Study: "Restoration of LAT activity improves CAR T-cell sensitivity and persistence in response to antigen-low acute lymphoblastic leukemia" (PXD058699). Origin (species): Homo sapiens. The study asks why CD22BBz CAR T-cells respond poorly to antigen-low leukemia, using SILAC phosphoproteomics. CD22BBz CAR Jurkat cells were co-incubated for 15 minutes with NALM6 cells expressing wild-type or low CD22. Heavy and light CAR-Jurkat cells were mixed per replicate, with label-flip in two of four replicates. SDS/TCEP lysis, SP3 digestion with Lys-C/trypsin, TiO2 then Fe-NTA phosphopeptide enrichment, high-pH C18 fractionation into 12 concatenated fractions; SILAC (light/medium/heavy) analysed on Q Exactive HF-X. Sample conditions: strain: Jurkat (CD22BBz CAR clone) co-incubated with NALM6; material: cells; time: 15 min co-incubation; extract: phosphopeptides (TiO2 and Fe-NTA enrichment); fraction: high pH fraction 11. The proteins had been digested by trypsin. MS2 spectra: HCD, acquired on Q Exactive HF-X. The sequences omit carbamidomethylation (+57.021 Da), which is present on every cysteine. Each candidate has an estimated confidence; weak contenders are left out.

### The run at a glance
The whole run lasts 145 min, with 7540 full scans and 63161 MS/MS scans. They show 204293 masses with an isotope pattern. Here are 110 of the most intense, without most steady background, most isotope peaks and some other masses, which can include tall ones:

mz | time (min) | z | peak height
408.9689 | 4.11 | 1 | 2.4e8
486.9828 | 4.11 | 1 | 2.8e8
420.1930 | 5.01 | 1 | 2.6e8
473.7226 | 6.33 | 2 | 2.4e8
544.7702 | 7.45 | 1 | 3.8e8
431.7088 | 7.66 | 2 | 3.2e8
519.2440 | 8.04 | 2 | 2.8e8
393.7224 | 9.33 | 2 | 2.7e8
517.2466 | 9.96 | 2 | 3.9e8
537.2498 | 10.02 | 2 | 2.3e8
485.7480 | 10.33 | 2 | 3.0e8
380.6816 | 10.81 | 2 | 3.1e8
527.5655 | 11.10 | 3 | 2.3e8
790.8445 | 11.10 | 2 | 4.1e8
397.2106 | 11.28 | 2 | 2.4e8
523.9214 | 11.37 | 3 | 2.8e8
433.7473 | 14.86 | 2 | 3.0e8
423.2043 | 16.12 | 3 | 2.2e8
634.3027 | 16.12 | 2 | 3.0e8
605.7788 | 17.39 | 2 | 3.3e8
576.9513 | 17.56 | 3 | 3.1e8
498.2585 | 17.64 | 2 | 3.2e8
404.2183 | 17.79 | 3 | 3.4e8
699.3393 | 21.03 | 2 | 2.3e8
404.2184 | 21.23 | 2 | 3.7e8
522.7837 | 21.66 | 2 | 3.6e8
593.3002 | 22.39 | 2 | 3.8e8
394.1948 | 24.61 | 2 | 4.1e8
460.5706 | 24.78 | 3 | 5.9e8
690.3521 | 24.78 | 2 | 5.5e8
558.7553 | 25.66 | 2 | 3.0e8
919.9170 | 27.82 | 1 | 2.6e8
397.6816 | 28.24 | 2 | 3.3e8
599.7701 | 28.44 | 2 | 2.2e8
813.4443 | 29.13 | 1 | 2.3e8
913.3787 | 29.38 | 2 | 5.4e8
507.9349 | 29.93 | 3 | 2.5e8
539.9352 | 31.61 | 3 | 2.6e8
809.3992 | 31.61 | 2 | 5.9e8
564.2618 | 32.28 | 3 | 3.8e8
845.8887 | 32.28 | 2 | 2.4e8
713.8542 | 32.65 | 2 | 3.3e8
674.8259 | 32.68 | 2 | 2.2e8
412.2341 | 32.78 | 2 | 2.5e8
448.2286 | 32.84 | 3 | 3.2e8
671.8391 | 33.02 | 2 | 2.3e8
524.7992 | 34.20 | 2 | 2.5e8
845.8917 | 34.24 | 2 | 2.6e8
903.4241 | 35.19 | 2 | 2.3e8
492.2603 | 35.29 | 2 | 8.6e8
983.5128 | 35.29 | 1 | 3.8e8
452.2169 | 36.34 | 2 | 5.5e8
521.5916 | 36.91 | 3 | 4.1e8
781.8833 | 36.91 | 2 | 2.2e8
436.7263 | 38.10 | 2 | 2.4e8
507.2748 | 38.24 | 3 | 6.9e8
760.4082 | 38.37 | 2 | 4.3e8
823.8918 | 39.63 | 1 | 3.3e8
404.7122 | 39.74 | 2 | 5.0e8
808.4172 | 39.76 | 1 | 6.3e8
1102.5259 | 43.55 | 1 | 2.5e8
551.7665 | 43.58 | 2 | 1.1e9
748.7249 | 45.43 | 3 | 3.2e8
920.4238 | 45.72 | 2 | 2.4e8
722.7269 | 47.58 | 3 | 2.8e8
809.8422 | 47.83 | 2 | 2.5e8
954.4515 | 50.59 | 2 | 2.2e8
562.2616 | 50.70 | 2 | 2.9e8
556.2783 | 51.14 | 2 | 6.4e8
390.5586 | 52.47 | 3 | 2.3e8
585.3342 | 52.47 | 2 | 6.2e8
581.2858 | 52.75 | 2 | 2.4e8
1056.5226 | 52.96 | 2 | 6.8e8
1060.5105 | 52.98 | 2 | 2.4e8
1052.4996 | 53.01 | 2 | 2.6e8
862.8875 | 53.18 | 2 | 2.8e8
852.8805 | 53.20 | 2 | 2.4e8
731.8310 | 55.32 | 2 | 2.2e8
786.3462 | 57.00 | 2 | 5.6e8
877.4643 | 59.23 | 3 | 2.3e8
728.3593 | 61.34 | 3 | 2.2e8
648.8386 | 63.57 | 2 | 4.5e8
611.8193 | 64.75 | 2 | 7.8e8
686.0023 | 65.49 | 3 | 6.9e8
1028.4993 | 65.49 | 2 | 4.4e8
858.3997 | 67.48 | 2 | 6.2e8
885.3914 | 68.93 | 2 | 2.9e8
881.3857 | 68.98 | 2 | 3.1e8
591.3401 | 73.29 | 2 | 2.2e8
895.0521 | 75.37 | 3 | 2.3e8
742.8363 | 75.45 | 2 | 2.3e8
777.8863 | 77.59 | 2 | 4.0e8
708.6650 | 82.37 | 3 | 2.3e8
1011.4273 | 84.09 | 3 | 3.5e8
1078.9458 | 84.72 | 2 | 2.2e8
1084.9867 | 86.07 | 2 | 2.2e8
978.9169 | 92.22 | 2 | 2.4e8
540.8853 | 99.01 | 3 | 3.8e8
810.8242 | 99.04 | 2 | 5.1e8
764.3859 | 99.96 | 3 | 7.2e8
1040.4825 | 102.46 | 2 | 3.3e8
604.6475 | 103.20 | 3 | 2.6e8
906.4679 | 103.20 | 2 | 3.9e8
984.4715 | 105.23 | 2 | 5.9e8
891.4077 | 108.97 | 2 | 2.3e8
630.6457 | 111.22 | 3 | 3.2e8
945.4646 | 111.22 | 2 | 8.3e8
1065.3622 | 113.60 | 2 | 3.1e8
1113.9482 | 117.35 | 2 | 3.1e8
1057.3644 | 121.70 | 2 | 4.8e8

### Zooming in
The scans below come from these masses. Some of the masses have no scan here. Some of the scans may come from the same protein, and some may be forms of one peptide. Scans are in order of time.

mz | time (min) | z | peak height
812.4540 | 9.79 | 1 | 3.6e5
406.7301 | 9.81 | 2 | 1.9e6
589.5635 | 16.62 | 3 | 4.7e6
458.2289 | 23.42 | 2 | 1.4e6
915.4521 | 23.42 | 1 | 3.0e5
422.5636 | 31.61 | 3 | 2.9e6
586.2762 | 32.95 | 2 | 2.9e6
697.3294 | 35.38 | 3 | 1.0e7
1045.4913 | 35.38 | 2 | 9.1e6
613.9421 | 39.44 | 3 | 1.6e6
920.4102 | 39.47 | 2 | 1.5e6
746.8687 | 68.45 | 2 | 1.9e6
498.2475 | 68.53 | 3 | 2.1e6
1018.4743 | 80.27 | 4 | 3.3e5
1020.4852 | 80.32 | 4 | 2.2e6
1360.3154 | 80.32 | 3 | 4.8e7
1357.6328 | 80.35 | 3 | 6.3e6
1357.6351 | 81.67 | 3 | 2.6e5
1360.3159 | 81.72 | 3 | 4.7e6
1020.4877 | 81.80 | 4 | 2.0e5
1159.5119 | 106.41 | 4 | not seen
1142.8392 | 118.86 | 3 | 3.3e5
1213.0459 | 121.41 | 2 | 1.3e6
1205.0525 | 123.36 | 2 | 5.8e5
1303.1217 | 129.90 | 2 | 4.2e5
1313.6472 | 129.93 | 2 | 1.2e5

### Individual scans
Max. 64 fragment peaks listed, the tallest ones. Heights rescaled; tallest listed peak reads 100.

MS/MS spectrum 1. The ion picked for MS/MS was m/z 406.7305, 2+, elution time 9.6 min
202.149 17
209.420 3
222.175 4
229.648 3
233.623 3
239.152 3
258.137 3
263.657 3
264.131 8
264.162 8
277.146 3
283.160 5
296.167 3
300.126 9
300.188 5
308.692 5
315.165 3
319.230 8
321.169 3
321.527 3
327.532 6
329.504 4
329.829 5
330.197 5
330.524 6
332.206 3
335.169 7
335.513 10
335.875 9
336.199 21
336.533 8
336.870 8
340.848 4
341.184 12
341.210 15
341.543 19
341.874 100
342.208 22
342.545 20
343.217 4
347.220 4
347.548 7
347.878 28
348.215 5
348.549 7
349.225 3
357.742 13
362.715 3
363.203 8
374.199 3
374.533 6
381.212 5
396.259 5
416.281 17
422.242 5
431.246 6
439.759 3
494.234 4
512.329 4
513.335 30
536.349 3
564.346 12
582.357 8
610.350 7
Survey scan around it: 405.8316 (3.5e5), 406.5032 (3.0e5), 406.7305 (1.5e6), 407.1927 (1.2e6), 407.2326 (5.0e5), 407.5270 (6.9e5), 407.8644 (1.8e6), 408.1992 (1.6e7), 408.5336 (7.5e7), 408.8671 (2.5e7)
Assignment: K[Label:2H(4)]S[Phospho]PPPAK[Label:2H(4)]
Assignment confidence: 99%
Source protein: NAD-dependent protein deacetylase sirtuin-2 (SIRT2, Q8IXJ6)
Peaks accounted for: 202.149: b(2)-H3PO4+ | 222.175: y(2)+ | 300.126: b(2)+ | 319.230: y(3)+ | 357.742: prec-H3PO4++ | 363.203: PPPA internal | 396.259: b(4)-H3PO4+ | 416.281: y(4)+ | 494.234: b(4)+ | 513.335: y(5)+ | 564.346: b(6)-H3PO4+ | 582.357: y(6)-H3PO4+

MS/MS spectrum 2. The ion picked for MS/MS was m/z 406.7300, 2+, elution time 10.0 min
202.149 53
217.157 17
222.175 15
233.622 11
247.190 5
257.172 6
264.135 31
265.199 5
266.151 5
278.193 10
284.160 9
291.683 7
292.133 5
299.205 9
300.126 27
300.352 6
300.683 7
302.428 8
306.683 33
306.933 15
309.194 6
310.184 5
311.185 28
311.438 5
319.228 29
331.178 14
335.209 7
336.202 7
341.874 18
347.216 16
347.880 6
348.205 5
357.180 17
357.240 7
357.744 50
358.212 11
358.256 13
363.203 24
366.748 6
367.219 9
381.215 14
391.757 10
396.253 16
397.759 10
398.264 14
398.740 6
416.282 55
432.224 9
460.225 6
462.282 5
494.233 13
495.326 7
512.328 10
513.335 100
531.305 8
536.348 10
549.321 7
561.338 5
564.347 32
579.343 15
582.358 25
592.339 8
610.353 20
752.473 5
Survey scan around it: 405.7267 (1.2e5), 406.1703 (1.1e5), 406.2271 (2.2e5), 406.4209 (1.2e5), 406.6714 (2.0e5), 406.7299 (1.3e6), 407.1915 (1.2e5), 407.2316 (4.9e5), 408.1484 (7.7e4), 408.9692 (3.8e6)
Same precursor as scan 1 and at about the same time. The peaks in common include scan 1's b(2)+, b(4)+, y(2)+, y(3)+, y(4)+ and y(5)+.
Assignment: K[Label:2H(4)]S[Phospho]PPPAK[Label:2H(4)]
Assignment confidence: 99%
Source protein: NAD-dependent protein deacetylase sirtuin-2 (SIRT2, Q8IXJ6)
Peaks accounted for: 202.149: b(2)-H3PO4+ | 222.175: y(2)+ | 257.172: y(5)++ | 266.151: PPA internal | 291.683: y(6)-H3PO4++ | 299.205: b(3)-H3PO4+ | 300.126: b(2)+ | 319.228: y(3)+ | 357.744: prec-H3PO4++ | 363.203: PPPA internal | 396.253: b(4)-H3PO4+ | 416.282: y(4)+ | 494.233: b(4)+ | 513.335: y(5)+ | 564.347: b(6)-H3PO4+ | 582.358: y(6)-H3PO4+

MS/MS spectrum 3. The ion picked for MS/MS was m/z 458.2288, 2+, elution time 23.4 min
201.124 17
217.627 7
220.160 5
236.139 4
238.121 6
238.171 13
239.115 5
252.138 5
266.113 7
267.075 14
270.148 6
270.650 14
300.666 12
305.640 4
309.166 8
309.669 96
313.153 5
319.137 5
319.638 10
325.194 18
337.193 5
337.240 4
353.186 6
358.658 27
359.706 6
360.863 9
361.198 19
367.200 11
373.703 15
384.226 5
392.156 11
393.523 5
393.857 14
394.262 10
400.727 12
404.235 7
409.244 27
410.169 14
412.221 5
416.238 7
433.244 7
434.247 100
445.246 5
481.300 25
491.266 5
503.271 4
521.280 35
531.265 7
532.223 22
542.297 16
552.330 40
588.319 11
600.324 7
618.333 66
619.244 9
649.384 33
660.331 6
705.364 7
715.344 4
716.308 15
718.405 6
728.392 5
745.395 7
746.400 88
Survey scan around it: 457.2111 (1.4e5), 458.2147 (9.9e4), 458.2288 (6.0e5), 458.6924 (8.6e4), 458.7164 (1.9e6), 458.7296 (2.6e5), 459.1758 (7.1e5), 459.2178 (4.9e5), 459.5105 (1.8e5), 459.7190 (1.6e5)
Assignment: VS[Phospho]PASGVSK[Label:2H(4)]
Assignment confidence: 99%
Source protein: Transcription termination factor 2 (TTF2, Q9UNY4)
Peaks accounted for: 220.160: y(2)-H2O+ | 238.171: y(2)+ | 267.075: b(2)+ | 313.153: PASG internal | 325.194: y(7)++ | 337.240: y(3)+ | 359.706: y(8)-H3PO4++ | 394.262: y(4)+ | 409.244: prec-H3PO4++ | 412.221: PASGV internal | 552.330: y(6)+ | 649.384: y(7)+ | 718.405: y(8)-H3PO4+

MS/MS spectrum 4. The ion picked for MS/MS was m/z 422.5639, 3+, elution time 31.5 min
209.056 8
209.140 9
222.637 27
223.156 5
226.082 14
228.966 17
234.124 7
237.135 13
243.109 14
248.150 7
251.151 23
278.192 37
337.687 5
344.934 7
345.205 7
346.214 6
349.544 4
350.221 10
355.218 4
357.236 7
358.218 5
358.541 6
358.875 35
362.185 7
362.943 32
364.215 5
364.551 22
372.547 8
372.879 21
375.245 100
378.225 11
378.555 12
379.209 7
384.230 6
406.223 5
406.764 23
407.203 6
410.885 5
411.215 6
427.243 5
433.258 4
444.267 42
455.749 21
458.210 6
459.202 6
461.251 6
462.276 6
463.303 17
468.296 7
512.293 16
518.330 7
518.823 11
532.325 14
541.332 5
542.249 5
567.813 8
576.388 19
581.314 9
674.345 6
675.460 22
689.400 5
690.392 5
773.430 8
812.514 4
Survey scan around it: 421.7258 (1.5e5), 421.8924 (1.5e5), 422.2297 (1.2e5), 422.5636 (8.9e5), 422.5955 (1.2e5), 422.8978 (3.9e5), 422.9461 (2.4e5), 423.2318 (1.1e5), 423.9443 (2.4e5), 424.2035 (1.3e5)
Assignment: NQIHVK[Label:2H(4)]S[Phospho]PPR[Label:13C(6)]
Assignment confidence: 99%
Source protein: COP9 signalosome complex subunit 1 (GPS1, Q13098)
Peaks accounted for: 209.140: HV-CO internal | 222.637: y(4)-H3PO4++ | 223.156: IH-CO internal | 226.082: b(2)-NH3+ | 237.135: HV internal | 243.109: b(2)+ | 251.151: IH internal | 278.192: y(2)+ | 337.687: y(5)++ | 350.221: IHV internal | 357.236: y(3)-H2O+ | 358.218: y(3)-NH3+ | 375.245: y(3)+ | 379.209: QIH internal | 406.764: y(7)-H3PO4++ | 444.267: y(4)-H3PO4+ | 455.749: y(7)++ | 463.303: y(8)-H3PO4++ | 512.293: y(8)++ | 542.249: y(4)+ | 567.813: y(9)-NH3++ | 576.388: y(5)-H3PO4+ | 675.460: y(6)-H3PO4+ | 773.430: y(6)+ | 812.514: y(7)-H3PO4+

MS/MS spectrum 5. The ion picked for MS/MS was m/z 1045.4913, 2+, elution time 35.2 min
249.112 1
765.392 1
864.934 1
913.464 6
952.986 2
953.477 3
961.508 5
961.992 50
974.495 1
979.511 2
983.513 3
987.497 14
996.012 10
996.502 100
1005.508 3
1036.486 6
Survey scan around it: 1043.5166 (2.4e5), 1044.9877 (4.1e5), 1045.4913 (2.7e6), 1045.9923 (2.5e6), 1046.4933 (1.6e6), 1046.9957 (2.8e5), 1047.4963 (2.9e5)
Assignment: S[Phospho]PPR[Label:13C(6)]EGSQGELTPANSQSR[Label:13C(6)]
Assignment confidence: 90%
Source protein: COP9 signalosome complex subunit 1 (GPS1, Q13098)
Peaks accounted for: 765.392: y(7)+ | 864.934: y(16)++ | 913.464: y(17)++ | 952.986: y(18)-H2O++ | 953.477: y(18)-NH3++ | 961.508: y(9)-H2O+ | 961.992: y(18)++ | 979.511: y(9)+ | 996.502: prec-H3PO4++ | 1036.486: prec-H2O++

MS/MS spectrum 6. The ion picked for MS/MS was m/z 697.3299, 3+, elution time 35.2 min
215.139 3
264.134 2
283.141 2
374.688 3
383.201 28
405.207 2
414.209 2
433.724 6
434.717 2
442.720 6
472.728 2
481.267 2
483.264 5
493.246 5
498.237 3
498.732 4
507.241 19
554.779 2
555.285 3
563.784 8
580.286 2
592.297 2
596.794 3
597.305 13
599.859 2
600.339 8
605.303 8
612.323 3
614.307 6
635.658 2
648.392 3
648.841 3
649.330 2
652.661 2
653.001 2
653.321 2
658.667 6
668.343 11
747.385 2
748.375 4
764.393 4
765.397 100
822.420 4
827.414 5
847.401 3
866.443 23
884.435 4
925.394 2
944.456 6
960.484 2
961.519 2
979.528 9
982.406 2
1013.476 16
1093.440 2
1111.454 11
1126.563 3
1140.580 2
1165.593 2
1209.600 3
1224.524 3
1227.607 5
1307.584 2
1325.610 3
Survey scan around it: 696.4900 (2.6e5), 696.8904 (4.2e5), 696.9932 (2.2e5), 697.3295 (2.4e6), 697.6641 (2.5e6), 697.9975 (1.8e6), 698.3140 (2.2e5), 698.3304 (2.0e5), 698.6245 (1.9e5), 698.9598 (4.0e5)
Assignment: S[Phospho]PPR[Label:13C(6)]EGSQGELTPANSQSR[Label:13C(6)]
Assignment confidence: 95%
Source protein: COP9 signalosome complex subunit 1 (GPS1, Q13098)
Peaks accounted for: 215.139: LT internal | 264.134: b(3)-H3PO4+ | 283.141: PAN internal | 374.688: y(7)-NH3++ | 383.201: y(7)++ | 414.209: b(8)-H3PO4++ | 433.724: y(8)++ | 442.720: b(9)-H3PO4++ | 481.267: y(9)-H2O++ | 483.264: y(4)+ | 507.241: b(10)-H3PO4++ | 563.784: b(11)-H3PO4++ | 597.305: y(5)+ | 612.323: b(6)-H3PO4+ | 614.307: b(12)-H3PO4++ | 668.343: y(6)+ | 747.385: y(7)-H2O+ | 748.375: y(7)-NH3+ | 765.397: y(7)+ | 827.414: b(8)-H3PO4+ | 866.443: y(8)+ | 884.435: b(9)-H3PO4+ | 925.394: b(8)+ | 961.519: y(9)-H2O+ | 979.528: y(9)+ | 982.406: b(9)+ | 1013.476: b(10)-H3PO4+ | 1093.440: b(10)-H2O+ | 1111.454: b(10)+ | 1126.563: b(11)-H3PO4+ | 1165.593: y(11)+ | 1227.607: b(12)-H3PO4+ | 1307.584: b(12)-H2O+

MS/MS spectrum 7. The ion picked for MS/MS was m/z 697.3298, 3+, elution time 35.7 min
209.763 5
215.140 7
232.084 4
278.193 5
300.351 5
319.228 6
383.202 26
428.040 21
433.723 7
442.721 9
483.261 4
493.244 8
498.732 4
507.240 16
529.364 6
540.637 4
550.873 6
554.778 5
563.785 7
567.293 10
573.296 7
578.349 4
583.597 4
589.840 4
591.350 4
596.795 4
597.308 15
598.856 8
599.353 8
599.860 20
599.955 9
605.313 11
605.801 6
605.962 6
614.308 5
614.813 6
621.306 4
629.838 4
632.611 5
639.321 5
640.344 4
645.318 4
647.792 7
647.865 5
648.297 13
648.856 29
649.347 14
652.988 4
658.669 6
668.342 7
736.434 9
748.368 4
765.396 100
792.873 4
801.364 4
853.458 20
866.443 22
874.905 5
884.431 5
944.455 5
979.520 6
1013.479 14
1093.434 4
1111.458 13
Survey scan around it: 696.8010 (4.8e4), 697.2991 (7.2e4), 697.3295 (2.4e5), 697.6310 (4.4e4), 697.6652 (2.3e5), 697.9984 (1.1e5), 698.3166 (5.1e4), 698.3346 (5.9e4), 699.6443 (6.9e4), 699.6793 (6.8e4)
Same precursor as scan 6 and at about the same time. The peaks in common include scan 6's y(4)+, y(5)+, y(6)+, y(7)+, y(7)++, y(8)+, y(8)++ and y(9)+.
Assignment: S[Phospho]PPR[Label:13C(6)]EGSQGELTPANSQSR[Label:13C(6)]
Assignment confidence: 65%
Other contenders: SPPR[Label:13C(6)]EGS[Phospho]QGELTPANSQSR[Label:13C(6)] (25%)
The peaks do not settle the modification site.
Source protein: COP9 signalosome complex subunit 1 (GPS1, Q13098)
Peaks accounted for, assuming the first: 215.140: LT internal | 383.202: y(7)++ | 433.723: y(8)++ | 442.721: b(9)-H3PO4++ | 483.261: y(4)+ | 507.240: b(10)-H3PO4++ | 554.778: y(10)++ | 563.785: b(11)-H3PO4++ | 597.308: y(5)+ | 614.308: b(12)-H3PO4++ | 614.813: b(12)-H3PO4++ isotope | 668.342: y(6)+ | 748.368: y(7)-NH3+ | 765.396: y(7)+ | 866.443: y(8)+ | 884.431: b(9)-H3PO4+ | 979.520: y(9)+ | 1013.479: b(10)-H3PO4+ | 1093.434: b(10)-H2O+ | 1111.458: b(10)+

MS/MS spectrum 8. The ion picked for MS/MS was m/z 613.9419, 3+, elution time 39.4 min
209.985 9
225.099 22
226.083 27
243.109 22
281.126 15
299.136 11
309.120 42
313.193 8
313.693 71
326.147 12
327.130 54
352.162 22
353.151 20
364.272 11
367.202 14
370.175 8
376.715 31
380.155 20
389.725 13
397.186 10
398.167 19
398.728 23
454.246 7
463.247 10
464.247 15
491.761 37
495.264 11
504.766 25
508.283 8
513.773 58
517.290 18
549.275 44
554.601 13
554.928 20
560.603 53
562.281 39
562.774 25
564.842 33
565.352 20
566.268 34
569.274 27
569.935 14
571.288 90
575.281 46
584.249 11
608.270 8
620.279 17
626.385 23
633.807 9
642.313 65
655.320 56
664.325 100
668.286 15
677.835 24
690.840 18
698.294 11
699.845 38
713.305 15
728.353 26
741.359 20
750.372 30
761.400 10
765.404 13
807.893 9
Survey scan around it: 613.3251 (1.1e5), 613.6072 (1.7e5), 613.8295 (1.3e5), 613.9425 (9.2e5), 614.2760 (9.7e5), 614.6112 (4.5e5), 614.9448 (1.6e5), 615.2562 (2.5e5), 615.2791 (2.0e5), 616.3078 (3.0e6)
Assignment: QNTAWDTETS[Phospho]PR[Label:13C(6)]GER[Label:13C(6)]
Assignment confidence: 80%
Other contenders: QNTAWDTET[Phospho]SPR[Label:13C(6)]GER[Label:13C(6)] (20%)
The peaks do not settle the modification site.
Source protein: Trinucleotide repeat-containing gene 6A protein (TNRC6A, Q8NDV7)
Peaks accounted for, assuming the first: 225.099: b(2)-H2O+ | 226.083: b(2)-NH3+ | 243.109: b(2)+ | 313.693: y(5)++ | 326.147: b(3)-H2O+ | 327.130: b(3)-NH3+ | 367.202: y(3)+ | 397.186: y(6)++ | 398.167: b(4)-NH3+ | 398.728: y(7)-H3PO4++ | 463.247: y(8)-H3PO4++ | 513.773: y(9)-H3PO4++ | 571.288: y(10)-H3PO4++ | 584.249: b(5)-NH3+ | 608.270: prec-NH3+++ | 620.279: y(10)++ | 626.385: y(5)+ | 664.325: y(11)-H3PO4++ | 698.294: b(6)-H2O+ | 699.845: y(12)-H3PO4++ | 713.305: y(11)++ | 750.372: y(13)-H3PO4++

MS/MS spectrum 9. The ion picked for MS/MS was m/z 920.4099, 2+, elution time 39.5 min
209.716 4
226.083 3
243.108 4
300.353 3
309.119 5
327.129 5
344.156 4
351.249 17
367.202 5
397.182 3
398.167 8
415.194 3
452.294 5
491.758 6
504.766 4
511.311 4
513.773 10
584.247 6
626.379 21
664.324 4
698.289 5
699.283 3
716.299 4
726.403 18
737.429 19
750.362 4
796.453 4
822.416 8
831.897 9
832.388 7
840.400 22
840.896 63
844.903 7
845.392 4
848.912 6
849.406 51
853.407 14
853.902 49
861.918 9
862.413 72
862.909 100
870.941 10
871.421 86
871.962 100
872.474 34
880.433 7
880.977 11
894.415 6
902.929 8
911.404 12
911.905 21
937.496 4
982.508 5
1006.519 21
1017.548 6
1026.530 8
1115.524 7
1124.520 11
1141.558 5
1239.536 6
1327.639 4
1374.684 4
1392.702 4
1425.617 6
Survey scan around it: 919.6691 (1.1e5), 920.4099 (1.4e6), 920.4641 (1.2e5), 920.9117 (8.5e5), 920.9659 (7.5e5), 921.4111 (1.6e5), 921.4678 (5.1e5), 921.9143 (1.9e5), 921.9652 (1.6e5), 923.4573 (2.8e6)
Assignment: QNTAWDTETS[Phospho]PR[Label:13C(6)]GER[Label:13C(6)]
Assignment confidence: 55%
Other contenders: QNTAWDTET[Phospho]SPR[Label:13C(6)]GER[Label:13C(6)] (40%); QNTAWDT[Phospho]ETSPR[Label:13C(6)]GER[Label:13C(6)] (5%)
The peaks do not settle the modification site.
Source protein: Trinucleotide repeat-containing gene 6A protein (TNRC6A, Q8NDV7)
Peaks accounted for, assuming the first: 226.083: b(2)-NH3+ | 243.108: b(2)+ | 327.129: b(3)-NH3+ | 344.156: b(3)+ | 367.202: y(3)+ | 397.182: b(4)-H2O+ | 398.167: b(4)-NH3+ | 415.194: b(4)+ | 511.311: y(4)-H2O+ | 513.773: y(9)-H3PO4++ | 584.247: b(5)-NH3+ | 626.379: y(5)+ | 664.324: y(11)-H3PO4++ | 698.289: b(6)-H2O+ | 716.299: b(6)+ | 750.362: y(13)-H3PO4++ | 796.453: y(7)-H3PO4+ | 871.421: prec-H3PO4++ | 894.415: y(7)+ | 911.404: prec-H2O++ | 911.905: prec-H2O++ isotope | 1026.530: y(9)-H3PO4+ | 1124.520: y(9)+ | 1141.558: y(10)-H3PO4+ | 1239.536: y(10)+ | 1327.639: y(11)-H3PO4+ | 1425.617: y(11)+

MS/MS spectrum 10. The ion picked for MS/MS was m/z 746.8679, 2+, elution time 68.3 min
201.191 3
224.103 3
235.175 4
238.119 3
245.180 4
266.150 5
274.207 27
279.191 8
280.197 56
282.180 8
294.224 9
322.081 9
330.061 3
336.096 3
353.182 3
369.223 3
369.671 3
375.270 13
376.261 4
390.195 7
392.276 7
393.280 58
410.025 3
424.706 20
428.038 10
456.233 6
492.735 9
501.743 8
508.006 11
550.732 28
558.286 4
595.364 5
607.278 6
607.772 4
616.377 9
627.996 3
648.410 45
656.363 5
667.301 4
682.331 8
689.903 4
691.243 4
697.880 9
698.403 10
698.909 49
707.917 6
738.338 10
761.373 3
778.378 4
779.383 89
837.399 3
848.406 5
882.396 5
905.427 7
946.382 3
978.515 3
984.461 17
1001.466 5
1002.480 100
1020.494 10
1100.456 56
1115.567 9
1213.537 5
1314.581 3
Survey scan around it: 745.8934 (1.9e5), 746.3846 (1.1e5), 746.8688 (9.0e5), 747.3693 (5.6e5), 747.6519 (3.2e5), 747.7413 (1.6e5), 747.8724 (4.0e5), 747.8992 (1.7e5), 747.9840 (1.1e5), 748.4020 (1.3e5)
Assignment: FK[Label:2H(4)]IPGS[Phospho]PPESMGR[Label:13C(6)]
Assignment confidence: 99%
Source protein: Rab GDP dissociation inhibitor beta (GDI2, P50395)
Peaks accounted for: 280.197: b(2)+ | 322.081: PGS[Phospho] internal | 375.270: b(3)-H2O+ | 390.195: y(7)++ | 393.280: b(3)+ | 424.706: y(8)-H3PO4++ | 456.233: y(4)+ | 501.743: y(10)-H3PO4++ | 550.732: y(10)++ | 558.286: y(11)-H3PO4++ | 607.278: y(11)++ | 616.377: b(6)-H3PO4+ | 682.331: y(6)+ | 697.880: prec-H3PO4++ | 761.373: y(7)-H2O+ | 779.383: y(7)+ | 848.406: y(8)-H3PO4+ | 905.427: y(9)-H3PO4+ | 946.382: y(8)+ | 1002.480: y(10)-H3PO4+ | 1100.456: y(10)+ | 1115.567: y(11)-H3PO4+ | 1213.537: y(11)+

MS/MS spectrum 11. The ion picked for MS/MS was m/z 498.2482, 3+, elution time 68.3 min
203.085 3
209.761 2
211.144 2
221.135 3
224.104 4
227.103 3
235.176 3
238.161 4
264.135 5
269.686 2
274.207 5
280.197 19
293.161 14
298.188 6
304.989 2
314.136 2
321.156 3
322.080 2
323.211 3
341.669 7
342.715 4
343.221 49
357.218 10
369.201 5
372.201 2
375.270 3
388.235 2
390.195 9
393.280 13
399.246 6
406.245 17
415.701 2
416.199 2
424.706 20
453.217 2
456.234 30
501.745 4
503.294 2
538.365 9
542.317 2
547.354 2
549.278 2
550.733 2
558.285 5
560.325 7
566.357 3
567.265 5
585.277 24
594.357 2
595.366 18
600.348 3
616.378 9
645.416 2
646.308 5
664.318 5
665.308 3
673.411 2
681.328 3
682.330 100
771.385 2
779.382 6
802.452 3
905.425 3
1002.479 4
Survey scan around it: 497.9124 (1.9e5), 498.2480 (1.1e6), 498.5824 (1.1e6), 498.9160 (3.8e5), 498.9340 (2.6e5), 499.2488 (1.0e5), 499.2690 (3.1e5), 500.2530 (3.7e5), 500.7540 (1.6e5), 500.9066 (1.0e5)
The same neutral mass as scan 10, in a different charge state and at about the same time. Recurring here: scan 10's b(2)+, b(3)+, y(4)+, y(6)+, y(7)+, y(7)++ and y(10)++.
Assignment: FK[Label:2H(4)]IPGS[Phospho]PPESMGR[Label:13C(6)]
Assignment confidence: 99%
Source protein: Rab GDP dissociation inhibitor beta (GDI2, P50395)
Peaks accounted for: 211.144: IP internal | 221.135: y(2)-NH3+ | 227.103: PE internal | 238.161: y(2)+ | 280.197: b(2)+ | 314.136: PES internal | 322.080: PGS[Phospho] internal | 341.669: y(6)++ | 357.218: b(7)-H3PO4++ | 369.201: y(3)+ | 375.270: b(3)-H2O+ | 390.195: y(7)++ | 393.280: b(3)+ | 424.706: y(8)-H3PO4++ | 453.217: y(9)-H3PO4++ | 456.234: y(4)+ | 501.745: y(10)-H3PO4++ | 547.354: b(5)+ | 550.733: y(10)++ | 558.285: y(11)-H3PO4++ | 567.265: y(5)-H2O+ | 585.277: y(5)+ | 616.378: b(6)-H3PO4+ | 664.318: y(6)-H2O+ | 665.308: y(6)-NH3+ | 682.330: y(6)+ | 779.382: y(7)+ | 905.425: y(9)-H3PO4+ | 1002.479: y(10)-H3PO4+

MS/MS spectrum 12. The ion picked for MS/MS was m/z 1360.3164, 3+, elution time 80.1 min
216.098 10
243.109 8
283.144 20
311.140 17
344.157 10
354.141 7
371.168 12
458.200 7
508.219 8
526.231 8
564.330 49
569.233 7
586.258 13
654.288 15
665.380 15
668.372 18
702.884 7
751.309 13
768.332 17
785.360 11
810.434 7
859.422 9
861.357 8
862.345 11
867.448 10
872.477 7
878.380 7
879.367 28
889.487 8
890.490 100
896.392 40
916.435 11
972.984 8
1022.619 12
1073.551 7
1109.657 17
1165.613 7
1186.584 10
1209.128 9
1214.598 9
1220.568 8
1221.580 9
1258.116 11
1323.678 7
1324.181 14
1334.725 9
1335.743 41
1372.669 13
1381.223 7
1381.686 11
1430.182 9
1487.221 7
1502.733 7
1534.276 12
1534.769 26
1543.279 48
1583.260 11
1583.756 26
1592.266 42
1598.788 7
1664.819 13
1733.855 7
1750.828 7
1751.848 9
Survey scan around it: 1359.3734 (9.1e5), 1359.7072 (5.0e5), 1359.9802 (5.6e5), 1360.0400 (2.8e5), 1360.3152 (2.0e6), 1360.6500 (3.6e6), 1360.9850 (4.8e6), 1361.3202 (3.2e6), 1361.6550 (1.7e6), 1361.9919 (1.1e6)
Assignment: FYSQQNQPNLDTQSGPESLLNSQS[Phospho]PESK[Label:2H(4)]PQTPSQTK[Label:2H(4)]
Assignment confidence: 98%
Source protein: Zinc finger MYM-type protein 3 (ZMYM3, Q14202)
Peaks accounted for: 216.098: SQ internal | 243.109: QN internal | 283.144: a(2)+ | 311.140: b(2)+ | 344.157: SQQ internal | 371.168: QQN internal | 458.200: SQQN internal | 508.219: b(4)-H2O+ | 526.231: b(4)+ | 564.330: y(5)+ | 654.288: b(5)+ | 665.380: y(6)+ | 668.372: y(12)++ | 702.884: y(13)-H3PO4++ | 751.309: b(6)-NH3+ | 768.332: b(6)+ | 810.434: y(15)-H3PO4++ | 859.422: y(15)++ | 867.448: y(16)-H3PO4++ | 872.477: y(8)-H2O+ | 878.380: b(7)-H2O+ | 879.367: b(7)-NH3+ | 890.490: y(8)+ | 896.392: b(7)+ | 916.435: y(16)++ | 972.984: y(17)++ | 1022.619: y(9)+ | 1165.613: y(22)-H3PO4++ | 1209.128: y(23)-H3PO4++ | 1214.598: y(22)++ | 1220.568: b(10)+ | 1221.580: b(10)+ isotope | 1258.116: y(23)++ | 1323.678: y(25)-H3PO4++ | 1324.181: y(25)-H3PO4++ isotope | 1335.743: y(12)+ | 1372.669: y(25)++ | 1430.182: y(26)++ | 1502.733: y(13)+ | 1543.279: y(29)-H3PO4++ | 1583.260: y(29)-H2O++ | 1583.756: y(29)-NH3++ | 1592.266: y(29)++

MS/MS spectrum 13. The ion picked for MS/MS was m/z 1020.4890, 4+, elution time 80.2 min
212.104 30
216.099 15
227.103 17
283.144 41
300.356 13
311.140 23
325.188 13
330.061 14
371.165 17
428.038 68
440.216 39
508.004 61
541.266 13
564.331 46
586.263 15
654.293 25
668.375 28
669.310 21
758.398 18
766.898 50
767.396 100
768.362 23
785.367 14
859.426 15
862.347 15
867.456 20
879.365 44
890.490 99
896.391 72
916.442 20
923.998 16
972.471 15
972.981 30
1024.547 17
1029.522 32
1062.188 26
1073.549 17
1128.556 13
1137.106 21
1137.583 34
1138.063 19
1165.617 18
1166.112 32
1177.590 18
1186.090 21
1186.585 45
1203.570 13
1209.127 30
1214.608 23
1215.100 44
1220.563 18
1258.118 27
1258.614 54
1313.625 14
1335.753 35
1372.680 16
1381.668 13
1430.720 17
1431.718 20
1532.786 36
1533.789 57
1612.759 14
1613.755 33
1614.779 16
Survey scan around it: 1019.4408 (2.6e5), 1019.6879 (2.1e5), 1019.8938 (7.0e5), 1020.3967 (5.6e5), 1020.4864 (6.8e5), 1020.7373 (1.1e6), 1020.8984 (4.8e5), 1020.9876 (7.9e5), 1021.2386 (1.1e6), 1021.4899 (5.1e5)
The same neutral mass as scan 12, at another charge and at about the same time. Shared peaks include that scan's y(12)+, y(12)++, y(15)++, y(16)++, y(17)++, y(22)++, y(23)++ and y(25)++.
Assignment: FYSQQNQPNLDTQSGPESLLNSQS[Phospho]PESK[Label:2H(4)]PQTPSQTK[Label:2H(4)]
Assignment confidence: 60%
Other contenders: FYSQQNQPNLDTQSGPESLLNS[Phospho]QSPESK[Label:2H(4)]PQTPSQTK[Label:2H(4)] (25%)
The peaks do not settle the modification site.
Source protein: Zinc finger MYM-type protein 3 (ZMYM3, Q14202)
Peaks accounted for, assuming the first: 212.104: PN internal | 216.099: SQ internal | 227.103: PE internal | 283.144: a(2)+ | 311.140: b(2)+ | 325.188: PNL internal | 440.216: PNLD internal | 541.266: PNLDT internal | 564.331: y(5)+ | 654.293: b(5)+ | 668.375: y(12)++ | 859.426: y(15)++ | 867.456: y(16)-H3PO4++ | 879.365: b(7)-NH3+ | 890.490: y(8)+ | 896.391: b(7)+ | 916.442: y(16)++ | 923.998: y(17)-H3PO4++ | 972.981: y(17)++ | 1029.522: y(18)++ | 1128.556: y(20)-H2O++ | 1137.106: y(21)-H3PO4++ | 1165.617: y(22)-H3PO4++ | 1166.112: y(22)-H3PO4++ isotope | 1177.590: y(21)-NH3++ | 1186.090: y(21)++ | 1186.585: y(21)++ isotope | 1209.127: y(23)-H3PO4++ | 1214.608: y(22)++ | 1215.100: y(22)++ isotope | 1220.563: b(10)+ | 1258.118: y(23)++ | 1258.614: y(23)++ isotope | 1313.625: y(24)-NH3++ | 1335.753: y(12)+ | 1372.680: y(25)++ | 1613.755: y(14)-NH3+

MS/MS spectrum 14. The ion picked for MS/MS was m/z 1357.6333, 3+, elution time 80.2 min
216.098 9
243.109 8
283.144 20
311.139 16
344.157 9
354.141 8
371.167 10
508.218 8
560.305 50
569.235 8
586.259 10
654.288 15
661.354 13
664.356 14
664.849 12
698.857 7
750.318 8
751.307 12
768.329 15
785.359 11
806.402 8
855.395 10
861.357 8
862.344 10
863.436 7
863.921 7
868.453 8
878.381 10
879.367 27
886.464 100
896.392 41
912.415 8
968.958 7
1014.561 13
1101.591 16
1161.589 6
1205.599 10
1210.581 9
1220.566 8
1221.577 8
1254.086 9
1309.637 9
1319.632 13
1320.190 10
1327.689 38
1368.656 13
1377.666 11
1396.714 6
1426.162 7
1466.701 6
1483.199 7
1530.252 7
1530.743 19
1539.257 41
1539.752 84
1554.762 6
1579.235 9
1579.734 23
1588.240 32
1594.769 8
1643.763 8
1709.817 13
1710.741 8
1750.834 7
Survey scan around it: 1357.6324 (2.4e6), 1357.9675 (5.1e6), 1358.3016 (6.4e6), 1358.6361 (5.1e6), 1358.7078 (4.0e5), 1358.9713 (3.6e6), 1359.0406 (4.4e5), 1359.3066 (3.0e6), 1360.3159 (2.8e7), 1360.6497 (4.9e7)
Against scan 12, the neutral mass is about 8.05 Da lighter. The peaks in common include scan 12's b(2)+, b(5)+, b(6)+, b(7)+ and b(10)+. Shifted by that mass, divided by the ion's charge: scan 12's y(9)+ to 1014.561, y(12)+ to 1327.689, y(12)++ to 664.356, y(15)++ to 855.395, y(16)++ to 912.415.
Assignment: FYSQQNQPNLDTQSGPESLLNSQS[Phospho]PESKPQTPSQTK
Assignment confidence: 95%
Source protein: Zinc finger MYM-type protein 3 (ZMYM3, Q14202)
Peaks accounted for: 216.098: SQ internal | 243.109: QN internal | 283.144: a(2)+ | 311.139: b(2)+ | 344.157: SQQ internal | 371.167: QQN internal | 508.218: b(4)-H2O+ | 560.305: y(5)+ | 654.288: b(5)+ | 661.354: y(6)+ | 664.356: y(12)++ | 698.857: y(13)-H3PO4++ | 750.318: b(6)-H2O+ | 751.307: b(6)-NH3+ | 768.329: b(6)+ | 806.402: y(15)-H3PO4++ | 855.395: y(15)++ | 863.436: y(16)-H3PO4++ | 868.453: y(8)-H2O+ | 878.381: b(7)-H2O+ | 879.367: b(7)-NH3+ | 886.464: y(8)+ | 896.392: b(7)+ | 912.415: y(16)++ | 968.958: y(17)++ | 1014.561: y(9)+ | 1101.591: y(10)+ | 1161.589: y(22)-H3PO4++ | 1210.581: y(22)++ | 1220.566: b(10)+ | 1221.577: b(10)+ isotope | 1254.086: y(23)++ | 1327.689: y(12)+ | 1368.656: y(25)++ | 1396.714: y(13)-H3PO4+ | 1426.162: y(26)++ | 1539.257: y(29)-H3PO4++ | 1539.752: y(29)-H3PO4++ isotope | 1579.235: y(29)-H2O++ | 1579.734: y(29)-NH3++ | 1588.240: y(29)++ | 1643.763: y(30)-NH3++

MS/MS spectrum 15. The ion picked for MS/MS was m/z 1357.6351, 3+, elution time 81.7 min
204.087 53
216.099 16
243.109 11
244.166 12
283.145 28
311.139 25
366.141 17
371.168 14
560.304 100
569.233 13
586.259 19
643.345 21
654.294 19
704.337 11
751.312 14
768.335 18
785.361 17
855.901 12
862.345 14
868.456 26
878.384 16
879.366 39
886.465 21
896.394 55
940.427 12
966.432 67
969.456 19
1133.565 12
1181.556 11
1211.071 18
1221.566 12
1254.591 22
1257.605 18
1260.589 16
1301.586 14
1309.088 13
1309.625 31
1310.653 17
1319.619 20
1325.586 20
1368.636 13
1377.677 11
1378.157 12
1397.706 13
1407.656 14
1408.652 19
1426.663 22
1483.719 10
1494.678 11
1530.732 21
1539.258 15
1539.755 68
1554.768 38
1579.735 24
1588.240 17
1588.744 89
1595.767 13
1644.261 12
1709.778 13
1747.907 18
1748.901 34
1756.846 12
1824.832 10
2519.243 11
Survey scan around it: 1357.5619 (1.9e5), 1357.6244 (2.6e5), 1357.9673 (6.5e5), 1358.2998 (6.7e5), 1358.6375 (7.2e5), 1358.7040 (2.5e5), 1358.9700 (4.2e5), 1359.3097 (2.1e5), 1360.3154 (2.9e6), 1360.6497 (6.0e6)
The same precursor as scan 14. A modification may sit on another residue here, which would move the fragments between the two sites. The peaks in common include scan 14's b(2)+, b(5)+, b(6)+, b(7)+, y(5)+, y(25)++ and y(29)++.
Assignment: FYSQQNQPNLDTQSGPESLLNSQSPESKPQT[Phospho]PSQTK
Assignment confidence: 90%
Source protein: Zinc finger MYM-type protein 3 (ZMYM3, Q14202)
Peaks accounted for: 216.099: SQ internal | 243.109: QN internal | 283.145: a(2)+ | 311.139: b(2)+ | 371.168: y(6)++ | 560.304: y(5)+ | 643.345: y(6)-H3PO4+ | 654.294: b(5)+ | 704.337: y(12)++ | 751.312: b(6)-NH3+ | 768.335: b(6)+ | 868.456: y(8)-H3PO4+ | 878.384: b(7)-H2O+ | 879.366: b(7)-NH3+ | 896.394: b(7)+ | 966.432: y(8)+ | 1181.556: y(10)+ | 1309.625: y(24)-NH3++ | 1368.636: y(25)++ | 1407.656: y(12)+ | 1408.652: y(12)+ isotope | 1494.678: y(13)+ | 1530.732: y(28)-H2O++ | 1539.258: y(29)-H3PO4++ | 1579.735: y(29)-NH3++ | 1588.240: y(29)++ | 1709.778: y(15)+

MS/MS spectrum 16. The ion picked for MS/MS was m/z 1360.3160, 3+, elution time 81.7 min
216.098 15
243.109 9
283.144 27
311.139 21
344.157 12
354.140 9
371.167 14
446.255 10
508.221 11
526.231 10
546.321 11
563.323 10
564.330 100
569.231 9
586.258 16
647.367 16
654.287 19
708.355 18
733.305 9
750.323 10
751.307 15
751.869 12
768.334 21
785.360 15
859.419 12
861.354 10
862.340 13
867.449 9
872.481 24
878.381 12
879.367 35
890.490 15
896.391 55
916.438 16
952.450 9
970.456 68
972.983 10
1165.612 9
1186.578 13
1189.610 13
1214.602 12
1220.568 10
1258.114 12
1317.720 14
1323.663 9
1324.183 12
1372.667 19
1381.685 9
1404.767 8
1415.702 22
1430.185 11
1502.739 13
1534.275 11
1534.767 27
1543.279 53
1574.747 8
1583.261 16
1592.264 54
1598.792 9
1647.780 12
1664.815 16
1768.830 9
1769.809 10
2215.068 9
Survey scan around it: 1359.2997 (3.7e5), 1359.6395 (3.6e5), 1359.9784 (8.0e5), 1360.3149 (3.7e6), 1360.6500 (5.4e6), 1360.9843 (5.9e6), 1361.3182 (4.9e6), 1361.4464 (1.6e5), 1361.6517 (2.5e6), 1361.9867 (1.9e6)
The same precursor as scan 12, but 2 min later. A modification may sit on another residue here, which would move the fragments between the two sites. The peaks in common include scan 12's y(15)++, y(16)++, y(17)++, y(22)++, y(23)++, y(25)++, y(26)++ and y(29)++.
Assignment: FYSQQNQPNLDTQSGPESLLNSQSPESK[Label:2H(4)]PQT[Phospho]PSQTK[Label:2H(4)]
Assignment confidence: 95%
Source protein: Zinc finger MYM-type protein 3 (ZMYM3, Q14202)
Peaks accounted for: 216.098: SQ internal | 243.109: QN internal | 283.144: a(2)+ | 311.139: b(2)+ | 344.157: SQQ internal | 371.167: QQN internal | 446.255: PESK[Label:2H(4)] internal | 508.221: b(4)-H2O+ | 526.231: b(4)+ | 546.321: y(5)-H2O+ | 564.330: y(5)+ | 647.367: y(6)-H3PO4+ | 654.287: b(5)+ | 708.355: y(12)++ | 750.323: b(6)-H2O+ | 751.307: b(6)-NH3+ | 751.869: y(13)++ | 768.334: b(6)+ | 859.419: y(15)++ | 867.449: y(16)-H3PO4++ | 872.481: y(8)-H3PO4+ | 878.381: b(7)-H2O+ | 879.367: b(7)-NH3+ | 896.391: b(7)+ | 916.438: y(16)++ | 952.450: y(8)-H2O+ | 970.456: y(8)+ | 972.983: y(17)++ | 1165.612: y(22)-H3PO4++ | 1189.610: y(10)+ | 1214.602: y(22)++ | 1220.568: b(10)+ | 1258.114: y(23)++ | 1317.720: y(12)-H3PO4+ | 1372.667: y(25)++ | 1404.767: y(13)-H3PO4+ | 1415.702: y(12)+ | 1430.185: y(26)++ | 1502.739: y(13)+ | 1543.279: y(29)-H3PO4++ | 1583.261: y(29)-H2O++ | 1592.264: y(29)++ | 1647.780: y(30)-NH3++ | 1768.830: y(32)-NH3++

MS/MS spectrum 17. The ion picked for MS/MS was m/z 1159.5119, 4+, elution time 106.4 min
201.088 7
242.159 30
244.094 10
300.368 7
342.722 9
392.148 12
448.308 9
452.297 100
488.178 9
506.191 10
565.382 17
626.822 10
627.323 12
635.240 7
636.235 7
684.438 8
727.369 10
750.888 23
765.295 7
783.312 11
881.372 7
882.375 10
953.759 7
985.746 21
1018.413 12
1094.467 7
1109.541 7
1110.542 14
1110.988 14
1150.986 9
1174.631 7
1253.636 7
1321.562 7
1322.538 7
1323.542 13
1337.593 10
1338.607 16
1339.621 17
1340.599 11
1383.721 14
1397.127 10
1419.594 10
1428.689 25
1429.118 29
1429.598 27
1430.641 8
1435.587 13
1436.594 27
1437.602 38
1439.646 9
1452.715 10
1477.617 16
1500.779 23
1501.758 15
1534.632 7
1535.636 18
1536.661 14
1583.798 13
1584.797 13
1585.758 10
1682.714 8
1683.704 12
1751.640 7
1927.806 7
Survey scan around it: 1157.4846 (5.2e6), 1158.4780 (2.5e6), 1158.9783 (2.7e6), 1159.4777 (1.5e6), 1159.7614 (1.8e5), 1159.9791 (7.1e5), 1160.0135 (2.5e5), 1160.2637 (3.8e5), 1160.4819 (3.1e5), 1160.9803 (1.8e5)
Assignment: AEPPK[Label:2H(4)]PEVVDSTESIPVS[Phospho]DEDS[Phospho]DAM[Oxidation]VDDPNDEDFVPFR[Label:13C(6)]PR[Label:13C(6)]
Assignment confidence: 50%
Other contenders: none of these (50%)
Source protein: Zinc finger MYM-type protein 3 (ZMYM3, Q14202), if the peptide is right
Peaks accounted for: 201.088: b(2)+ | 342.722: y(5)++ | 684.438: y(5)+ | 750.888: y(12)++ | 1174.631: y(9)+ | 1383.721: b(13)+ | 1452.715: b(14)-H2O+ | 1477.617: y(25)-H3PO4++ | 1500.779: y(12)+ | 1583.798: b(15)+ | 1584.797: b(15)+ isotope

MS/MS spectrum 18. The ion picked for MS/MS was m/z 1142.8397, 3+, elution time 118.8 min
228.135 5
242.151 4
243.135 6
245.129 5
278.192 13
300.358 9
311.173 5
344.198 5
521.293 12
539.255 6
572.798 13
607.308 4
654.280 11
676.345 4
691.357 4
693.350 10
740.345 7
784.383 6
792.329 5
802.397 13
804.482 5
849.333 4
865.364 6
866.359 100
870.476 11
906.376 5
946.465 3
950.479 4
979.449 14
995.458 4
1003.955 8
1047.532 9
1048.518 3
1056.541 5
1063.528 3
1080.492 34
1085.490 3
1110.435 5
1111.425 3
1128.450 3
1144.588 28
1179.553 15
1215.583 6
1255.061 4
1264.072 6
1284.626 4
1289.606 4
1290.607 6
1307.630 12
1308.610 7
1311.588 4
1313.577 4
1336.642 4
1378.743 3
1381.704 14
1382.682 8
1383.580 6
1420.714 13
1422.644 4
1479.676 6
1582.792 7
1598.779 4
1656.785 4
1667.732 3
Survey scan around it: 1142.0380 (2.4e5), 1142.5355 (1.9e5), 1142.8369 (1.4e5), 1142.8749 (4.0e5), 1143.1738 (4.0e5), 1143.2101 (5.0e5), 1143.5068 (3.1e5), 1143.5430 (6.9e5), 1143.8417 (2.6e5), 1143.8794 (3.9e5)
Assignment: LEESPFVPYDFM[Oxidation]NSSTSPAS[Phospho]PPGSIGDGWPR[Label:13C(6)]
Assignment confidence: 90%
Source protein: Trinucleotide repeat-containing gene 6A protein (TNRC6A, Q8NDV7)
Peaks accounted for: 243.135: b(2)+ | 278.192: y(2)+ | 344.198: PFV internal | 521.293: y(4)+ | 572.798: y(11)++ | 607.308: y(12)-H3PO4++ | 691.357: y(14)-H3PO4++ | 693.350: y(6)+ | 740.345: y(14)++ | 784.383: b(7)-H2O+ | 802.397: b(7)+ | 950.479: y(9)+ | 1047.532: y(10)+ | 1144.588: y(11)+ | 1264.072: y(24)-H3PO4++ | 1311.588: y(12)+ | 1381.704: y(14)-H3PO4+ | 1479.676: y(14)+

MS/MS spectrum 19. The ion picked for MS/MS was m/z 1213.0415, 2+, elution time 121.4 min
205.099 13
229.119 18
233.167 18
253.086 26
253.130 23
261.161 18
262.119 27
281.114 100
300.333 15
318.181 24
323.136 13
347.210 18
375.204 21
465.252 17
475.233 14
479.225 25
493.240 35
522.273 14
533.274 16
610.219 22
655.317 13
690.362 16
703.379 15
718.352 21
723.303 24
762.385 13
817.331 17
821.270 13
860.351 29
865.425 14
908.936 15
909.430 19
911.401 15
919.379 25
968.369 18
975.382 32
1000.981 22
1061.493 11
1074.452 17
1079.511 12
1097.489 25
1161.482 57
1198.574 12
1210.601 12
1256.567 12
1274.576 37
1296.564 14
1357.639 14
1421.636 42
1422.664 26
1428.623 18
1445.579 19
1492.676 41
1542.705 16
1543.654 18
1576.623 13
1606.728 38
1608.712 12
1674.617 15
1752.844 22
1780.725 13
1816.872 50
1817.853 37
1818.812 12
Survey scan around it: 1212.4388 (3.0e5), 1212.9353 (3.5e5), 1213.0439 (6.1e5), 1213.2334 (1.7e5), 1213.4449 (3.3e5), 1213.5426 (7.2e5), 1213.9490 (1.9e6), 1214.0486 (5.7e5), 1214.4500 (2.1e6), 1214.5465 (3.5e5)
Assignment: GISS[Phospho]PSPINAFLSVDHLGGGGESM[Oxidation]
Assignment confidence: 80%
Other contenders: GIS[Phospho]SPSPINAFLSVDHLGGGGESM[Oxidation] (15%)
The peaks do not settle the modification site.
Source protein: Trinucleotide repeat-containing gene 6A protein (TNRC6A, Q8NDV7)
Peaks accounted for, assuming the first: 253.086: y(2)+ | 610.219: y(7)+ | 723.303: y(8)+ | 860.351: y(9)+ | 908.936: y(18)++ | 909.430: y(18)++ isotope | 975.382: y(10)+ | 1000.981: y(20)++ | 1074.452: y(11)+ | 1097.489: y(12)-CH4SO+ | 1161.482: y(12)+ | 1256.567: y(13)-H2O+ | 1274.576: y(13)+ | 1357.639: y(14)-CH4SO+ | 1421.636: y(14)+ | 1492.676: y(15)+ | 1606.728: y(16)+ | 1816.872: y(18)+

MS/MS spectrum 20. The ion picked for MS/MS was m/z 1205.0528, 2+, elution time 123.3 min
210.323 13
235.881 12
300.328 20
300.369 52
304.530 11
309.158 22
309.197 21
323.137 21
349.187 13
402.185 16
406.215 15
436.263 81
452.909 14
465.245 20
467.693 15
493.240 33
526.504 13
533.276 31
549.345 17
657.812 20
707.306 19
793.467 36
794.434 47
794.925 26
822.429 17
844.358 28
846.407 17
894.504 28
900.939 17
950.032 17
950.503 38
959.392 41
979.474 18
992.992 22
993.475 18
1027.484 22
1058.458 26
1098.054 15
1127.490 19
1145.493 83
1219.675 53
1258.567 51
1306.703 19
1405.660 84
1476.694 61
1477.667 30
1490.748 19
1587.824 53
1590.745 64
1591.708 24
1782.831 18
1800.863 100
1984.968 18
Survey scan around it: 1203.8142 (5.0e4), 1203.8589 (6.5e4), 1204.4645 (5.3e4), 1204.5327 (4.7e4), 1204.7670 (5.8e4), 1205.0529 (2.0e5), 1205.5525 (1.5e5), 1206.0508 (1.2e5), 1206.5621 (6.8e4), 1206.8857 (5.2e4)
Assignment: GISS[Phospho]PSPINAFLSVDHLGGGGESM
Assignment confidence: 80%
Other contenders: GIS[Phospho]SPSPINAFLSVDHLGGGGESM (10%); GISSPS[Phospho]PINAFLSVDHLGGGGESM (5%)
The peaks do not settle the modification site.
Source protein: Trinucleotide repeat-containing gene 6A protein (TNRC6A, Q8NDV7)
Peaks accounted for, assuming the first: 465.245: VDHL internal | 707.306: y(8)+ | 844.358: y(9)+ | 900.939: y(18)++ | 959.392: y(10)+ | 992.992: y(20)++ | 1027.484: y(21)-H3PO4++ | 1058.458: y(11)+ | 1127.490: y(12)-H2O+ | 1145.493: y(12)+ | 1258.567: y(13)+ | 1405.660: y(14)+ | 1476.694: y(15)+ | 1590.745: y(16)+ | 1782.831: y(18)-H2O+ | 1800.863: y(18)+ | 1984.968: y(20)+

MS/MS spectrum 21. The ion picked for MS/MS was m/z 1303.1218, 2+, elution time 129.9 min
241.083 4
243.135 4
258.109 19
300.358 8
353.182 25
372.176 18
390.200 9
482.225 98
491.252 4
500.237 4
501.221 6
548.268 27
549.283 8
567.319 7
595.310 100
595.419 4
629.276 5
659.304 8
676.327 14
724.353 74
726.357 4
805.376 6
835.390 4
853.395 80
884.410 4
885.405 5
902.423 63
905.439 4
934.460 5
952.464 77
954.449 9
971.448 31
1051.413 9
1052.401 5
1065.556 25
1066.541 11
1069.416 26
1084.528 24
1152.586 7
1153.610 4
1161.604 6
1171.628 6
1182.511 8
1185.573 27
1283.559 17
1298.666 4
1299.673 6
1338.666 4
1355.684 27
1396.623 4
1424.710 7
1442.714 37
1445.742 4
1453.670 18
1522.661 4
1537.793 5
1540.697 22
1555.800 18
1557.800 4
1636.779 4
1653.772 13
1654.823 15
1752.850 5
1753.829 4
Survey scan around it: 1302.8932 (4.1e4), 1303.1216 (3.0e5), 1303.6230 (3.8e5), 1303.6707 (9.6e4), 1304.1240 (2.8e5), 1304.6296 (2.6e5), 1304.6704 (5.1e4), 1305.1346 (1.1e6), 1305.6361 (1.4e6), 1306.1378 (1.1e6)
Assignment: [Gln->pyro-Glu]-QIQELEEVLSGLTLS[Phospho]PEQGTNEK
Assignment confidence: 99%
Source protein: Transcription termination factor 2 (TTF2, Q9UNY4)
Peaks accounted for: 243.135: EL internal | 258.109: QE internal | 353.182: b(3)+ | 372.176: ELE internal | 390.200: y(3)+ | 482.225: b(4)+ | 491.252: y(4)+ | 500.237: QELE internal | 501.221: ELEE internal | 548.268: y(5)+ | 567.319: a(5)+ | 595.310: b(5)+ | 659.304: y(6)-NH3+ | 676.327: y(6)+ | 724.353: b(6)+ | 805.376: y(7)+ | 835.390: b(7)-H2O+ | 853.395: b(7)+ | 884.410: y(8)-H2O+ | 885.405: y(8)-NH3+ | 902.423: y(8)+ | 934.460: b(8)-H2O+ | 952.464: b(8)+ | 971.448: y(9)-H3PO4+ | 1051.413: y(9)-H2O+ | 1052.401: y(9)-NH3+ | 1065.556: b(9)+ | 1069.416: y(9)+ | 1084.528: y(10)-H3PO4+ | 1152.586: b(10)+ | 1182.511: y(10)+ | 1185.573: y(11)-H3PO4+ | 1283.559: y(11)+ | 1298.666: y(12)-H3PO4+ | 1355.684: y(13)-H3PO4+ | 1396.623: y(12)+ | 1442.714: y(14)-H3PO4+ | 1453.670: y(13)+ | 1522.661: y(14)-H2O+ | 1540.697: y(14)+ | 1555.800: y(15)-H3PO4+ | 1653.772: y(15)+ | 1752.850: y(16)+

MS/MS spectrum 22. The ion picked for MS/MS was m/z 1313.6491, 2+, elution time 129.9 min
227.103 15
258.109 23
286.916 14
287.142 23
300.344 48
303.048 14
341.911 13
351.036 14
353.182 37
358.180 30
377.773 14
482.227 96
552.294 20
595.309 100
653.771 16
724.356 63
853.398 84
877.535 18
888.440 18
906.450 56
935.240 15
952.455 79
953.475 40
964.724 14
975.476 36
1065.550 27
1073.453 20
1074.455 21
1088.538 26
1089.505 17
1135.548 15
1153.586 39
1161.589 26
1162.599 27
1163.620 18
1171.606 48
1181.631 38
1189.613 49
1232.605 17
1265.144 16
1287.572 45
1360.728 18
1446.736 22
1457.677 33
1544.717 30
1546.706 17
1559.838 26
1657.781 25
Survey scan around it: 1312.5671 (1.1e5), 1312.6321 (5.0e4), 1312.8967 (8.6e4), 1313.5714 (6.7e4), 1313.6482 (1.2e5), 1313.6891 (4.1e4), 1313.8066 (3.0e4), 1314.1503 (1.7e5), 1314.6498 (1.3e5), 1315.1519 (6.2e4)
Assignment: QIQELEEVLSGLTLS[Phospho]PEQGTNEK[Label:2H(4)]
Assignment confidence: 90%
Source protein: Transcription termination factor 2 (TTF2, Q9UNY4)
Peaks accounted for: 227.103: PE internal | 258.109: QE internal | 353.182: b(3)-NH3+ | 482.227: b(4)-NH3+ | 552.294: y(5)+ | 595.309: b(5)-NH3+ | 724.356: b(6)-NH3+ | 853.398: b(7)-NH3+ | 888.440: y(8)-H2O+ | 906.450: y(8)+ | 952.455: b(8)-NH3+ | 975.476: y(9)-H3PO4+ | 1065.550: b(9)-NH3+ | 1073.453: y(9)+ | 1074.455: y(9)+ isotope | 1088.538: y(10)-H3PO4+ | 1189.613: y(11)-H3PO4+ | 1287.572: y(11)+ | 1446.736: y(14)-H3PO4+ | 1457.677: y(13)+ | 1544.717: y(14)+ | 1559.838: y(15)-H3PO4+ | 1657.781: y(15)+

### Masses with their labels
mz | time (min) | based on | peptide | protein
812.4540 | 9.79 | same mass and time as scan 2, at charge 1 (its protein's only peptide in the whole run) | K[Label:2H(4)]S[Phospho]PPPAK[Label:2H(4)] | SIRT2 (rests on one peptide)
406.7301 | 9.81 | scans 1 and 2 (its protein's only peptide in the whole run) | K[Label:2H(4)]S[Phospho]PPPAK[Label:2H(4)] | SIRT2 (rests on one peptide)
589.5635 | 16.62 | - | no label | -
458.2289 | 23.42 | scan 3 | VS[Phospho]PASGVSK[Label:2H(4)] | TTF2
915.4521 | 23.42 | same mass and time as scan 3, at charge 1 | VS[Phospho]PASGVSK[Label:2H(4)] | TTF2
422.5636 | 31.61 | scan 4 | NQIHVK[Label:2H(4)]S[Phospho]PPR[Label:13C(6)] | GPS1
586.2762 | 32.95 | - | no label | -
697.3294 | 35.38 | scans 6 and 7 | S[Phospho]PPR[Label:13C(6)]EGSQGELTPANSQSR[Label:13C(6)] | GPS1
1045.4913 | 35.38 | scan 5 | S[Phospho]PPR[Label:13C(6)]EGSQGELTPANSQSR[Label:13C(6)] | GPS1
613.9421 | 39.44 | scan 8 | QNTAWDTETS[Phospho]PR[Label:13C(6)]GER[Label:13C(6)] (site uncertain) | TNRC6A
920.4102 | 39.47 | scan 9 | QNTAWDTETS[Phospho]PR[Label:13C(6)]GER[Label:13C(6)] (site uncertain) | TNRC6A
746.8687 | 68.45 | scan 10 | FK[Label:2H(4)]IPGS[Phospho]PPESMGR[Label:13C(6)] | GDI2
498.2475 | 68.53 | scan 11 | FK[Label:2H(4)]IPGS[Phospho]PPESMGR[Label:13C(6)] | GDI2
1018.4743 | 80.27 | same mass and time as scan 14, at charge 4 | FYSQQNQPNLDTQSGPESLLNSQS[Phospho]PESKPQTPSQTK | ZMYM3
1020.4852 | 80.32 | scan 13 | FYSQQNQPNLDTQSGPESLLNSQS[Phospho]PESK[Label:2H(4)]PQTPSQTK[Label:2H(4)] (site uncertain) | ZMYM3
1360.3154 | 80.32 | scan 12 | FYSQQNQPNLDTQSGPESLLNSQS[Phospho]PESK[Label:2H(4)]PQTPSQTK[Label:2H(4)] | ZMYM3
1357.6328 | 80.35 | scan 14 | FYSQQNQPNLDTQSGPESLLNSQS[Phospho]PESKPQTPSQTK | ZMYM3
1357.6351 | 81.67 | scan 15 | FYSQQNQPNLDTQSGPESLLNSQSPESKPQT[Phospho]PSQTK | ZMYM3
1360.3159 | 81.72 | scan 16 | FYSQQNQPNLDTQSGPESLLNSQSPESK[Label:2H(4)]PQT[Phospho]PSQTK[Label:2H(4)] | ZMYM3
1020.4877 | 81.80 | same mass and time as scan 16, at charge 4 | FYSQQNQPNLDTQSGPESLLNSQSPESK[Label:2H(4)]PQT[Phospho]PSQTK[Label:2H(4)] | ZMYM3
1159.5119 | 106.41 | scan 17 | AEPPK[Label:2H(4)]PEVVDSTESIPVS[Phospho]DEDS[Phospho]DAM[Oxidation]VDDPNDEDFVPFR[Label:13C(6)]PR[Label:13C(6)] (uncertain) | ZMYM3, if the peptide is right
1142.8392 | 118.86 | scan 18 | LEESPFVPYDFM[Oxidation]NSSTSPAS[Phospho]PPGSIGDGWPR[Label:13C(6)] | TNRC6A
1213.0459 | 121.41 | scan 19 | GISS[Phospho]PSPINAFLSVDHLGGGGESM[Oxidation] (site uncertain) | TNRC6A
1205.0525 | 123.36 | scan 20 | GISS[Phospho]PSPINAFLSVDHLGGGGESM (site uncertain) | TNRC6A
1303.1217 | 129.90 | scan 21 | [Gln->pyro-Glu]-QIQELEEVLSGLTLS[Phospho]PEQGTNEK | TTF2
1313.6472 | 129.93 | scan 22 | QIQELEEVLSGLTLS[Phospho]PEQGTNEK[Label:2H(4)] | TTF2

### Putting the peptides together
- Scans 3, 21 and 22: 2 peptides of Transcription termination factor 2 (TTF2, Q9UNY4). These scans cover residues 395-403 and 446-468 of its 1162 residues.
- Scans 4, 5, 6 and 7: 2 peptides of COP9 signalosome complex subunit 1 (GPS1, Q13098). These scans cover residues 462-486 of its 491 residues.
- Scans 8, 9, 18, 19 and 20: 3 peptides of Trinucleotide repeat-containing gene 6A protein (TNRC6A, Q8NDV7). These scans cover residues 730-744, 1566-1596 and 1939-1962 of its 1962 residues.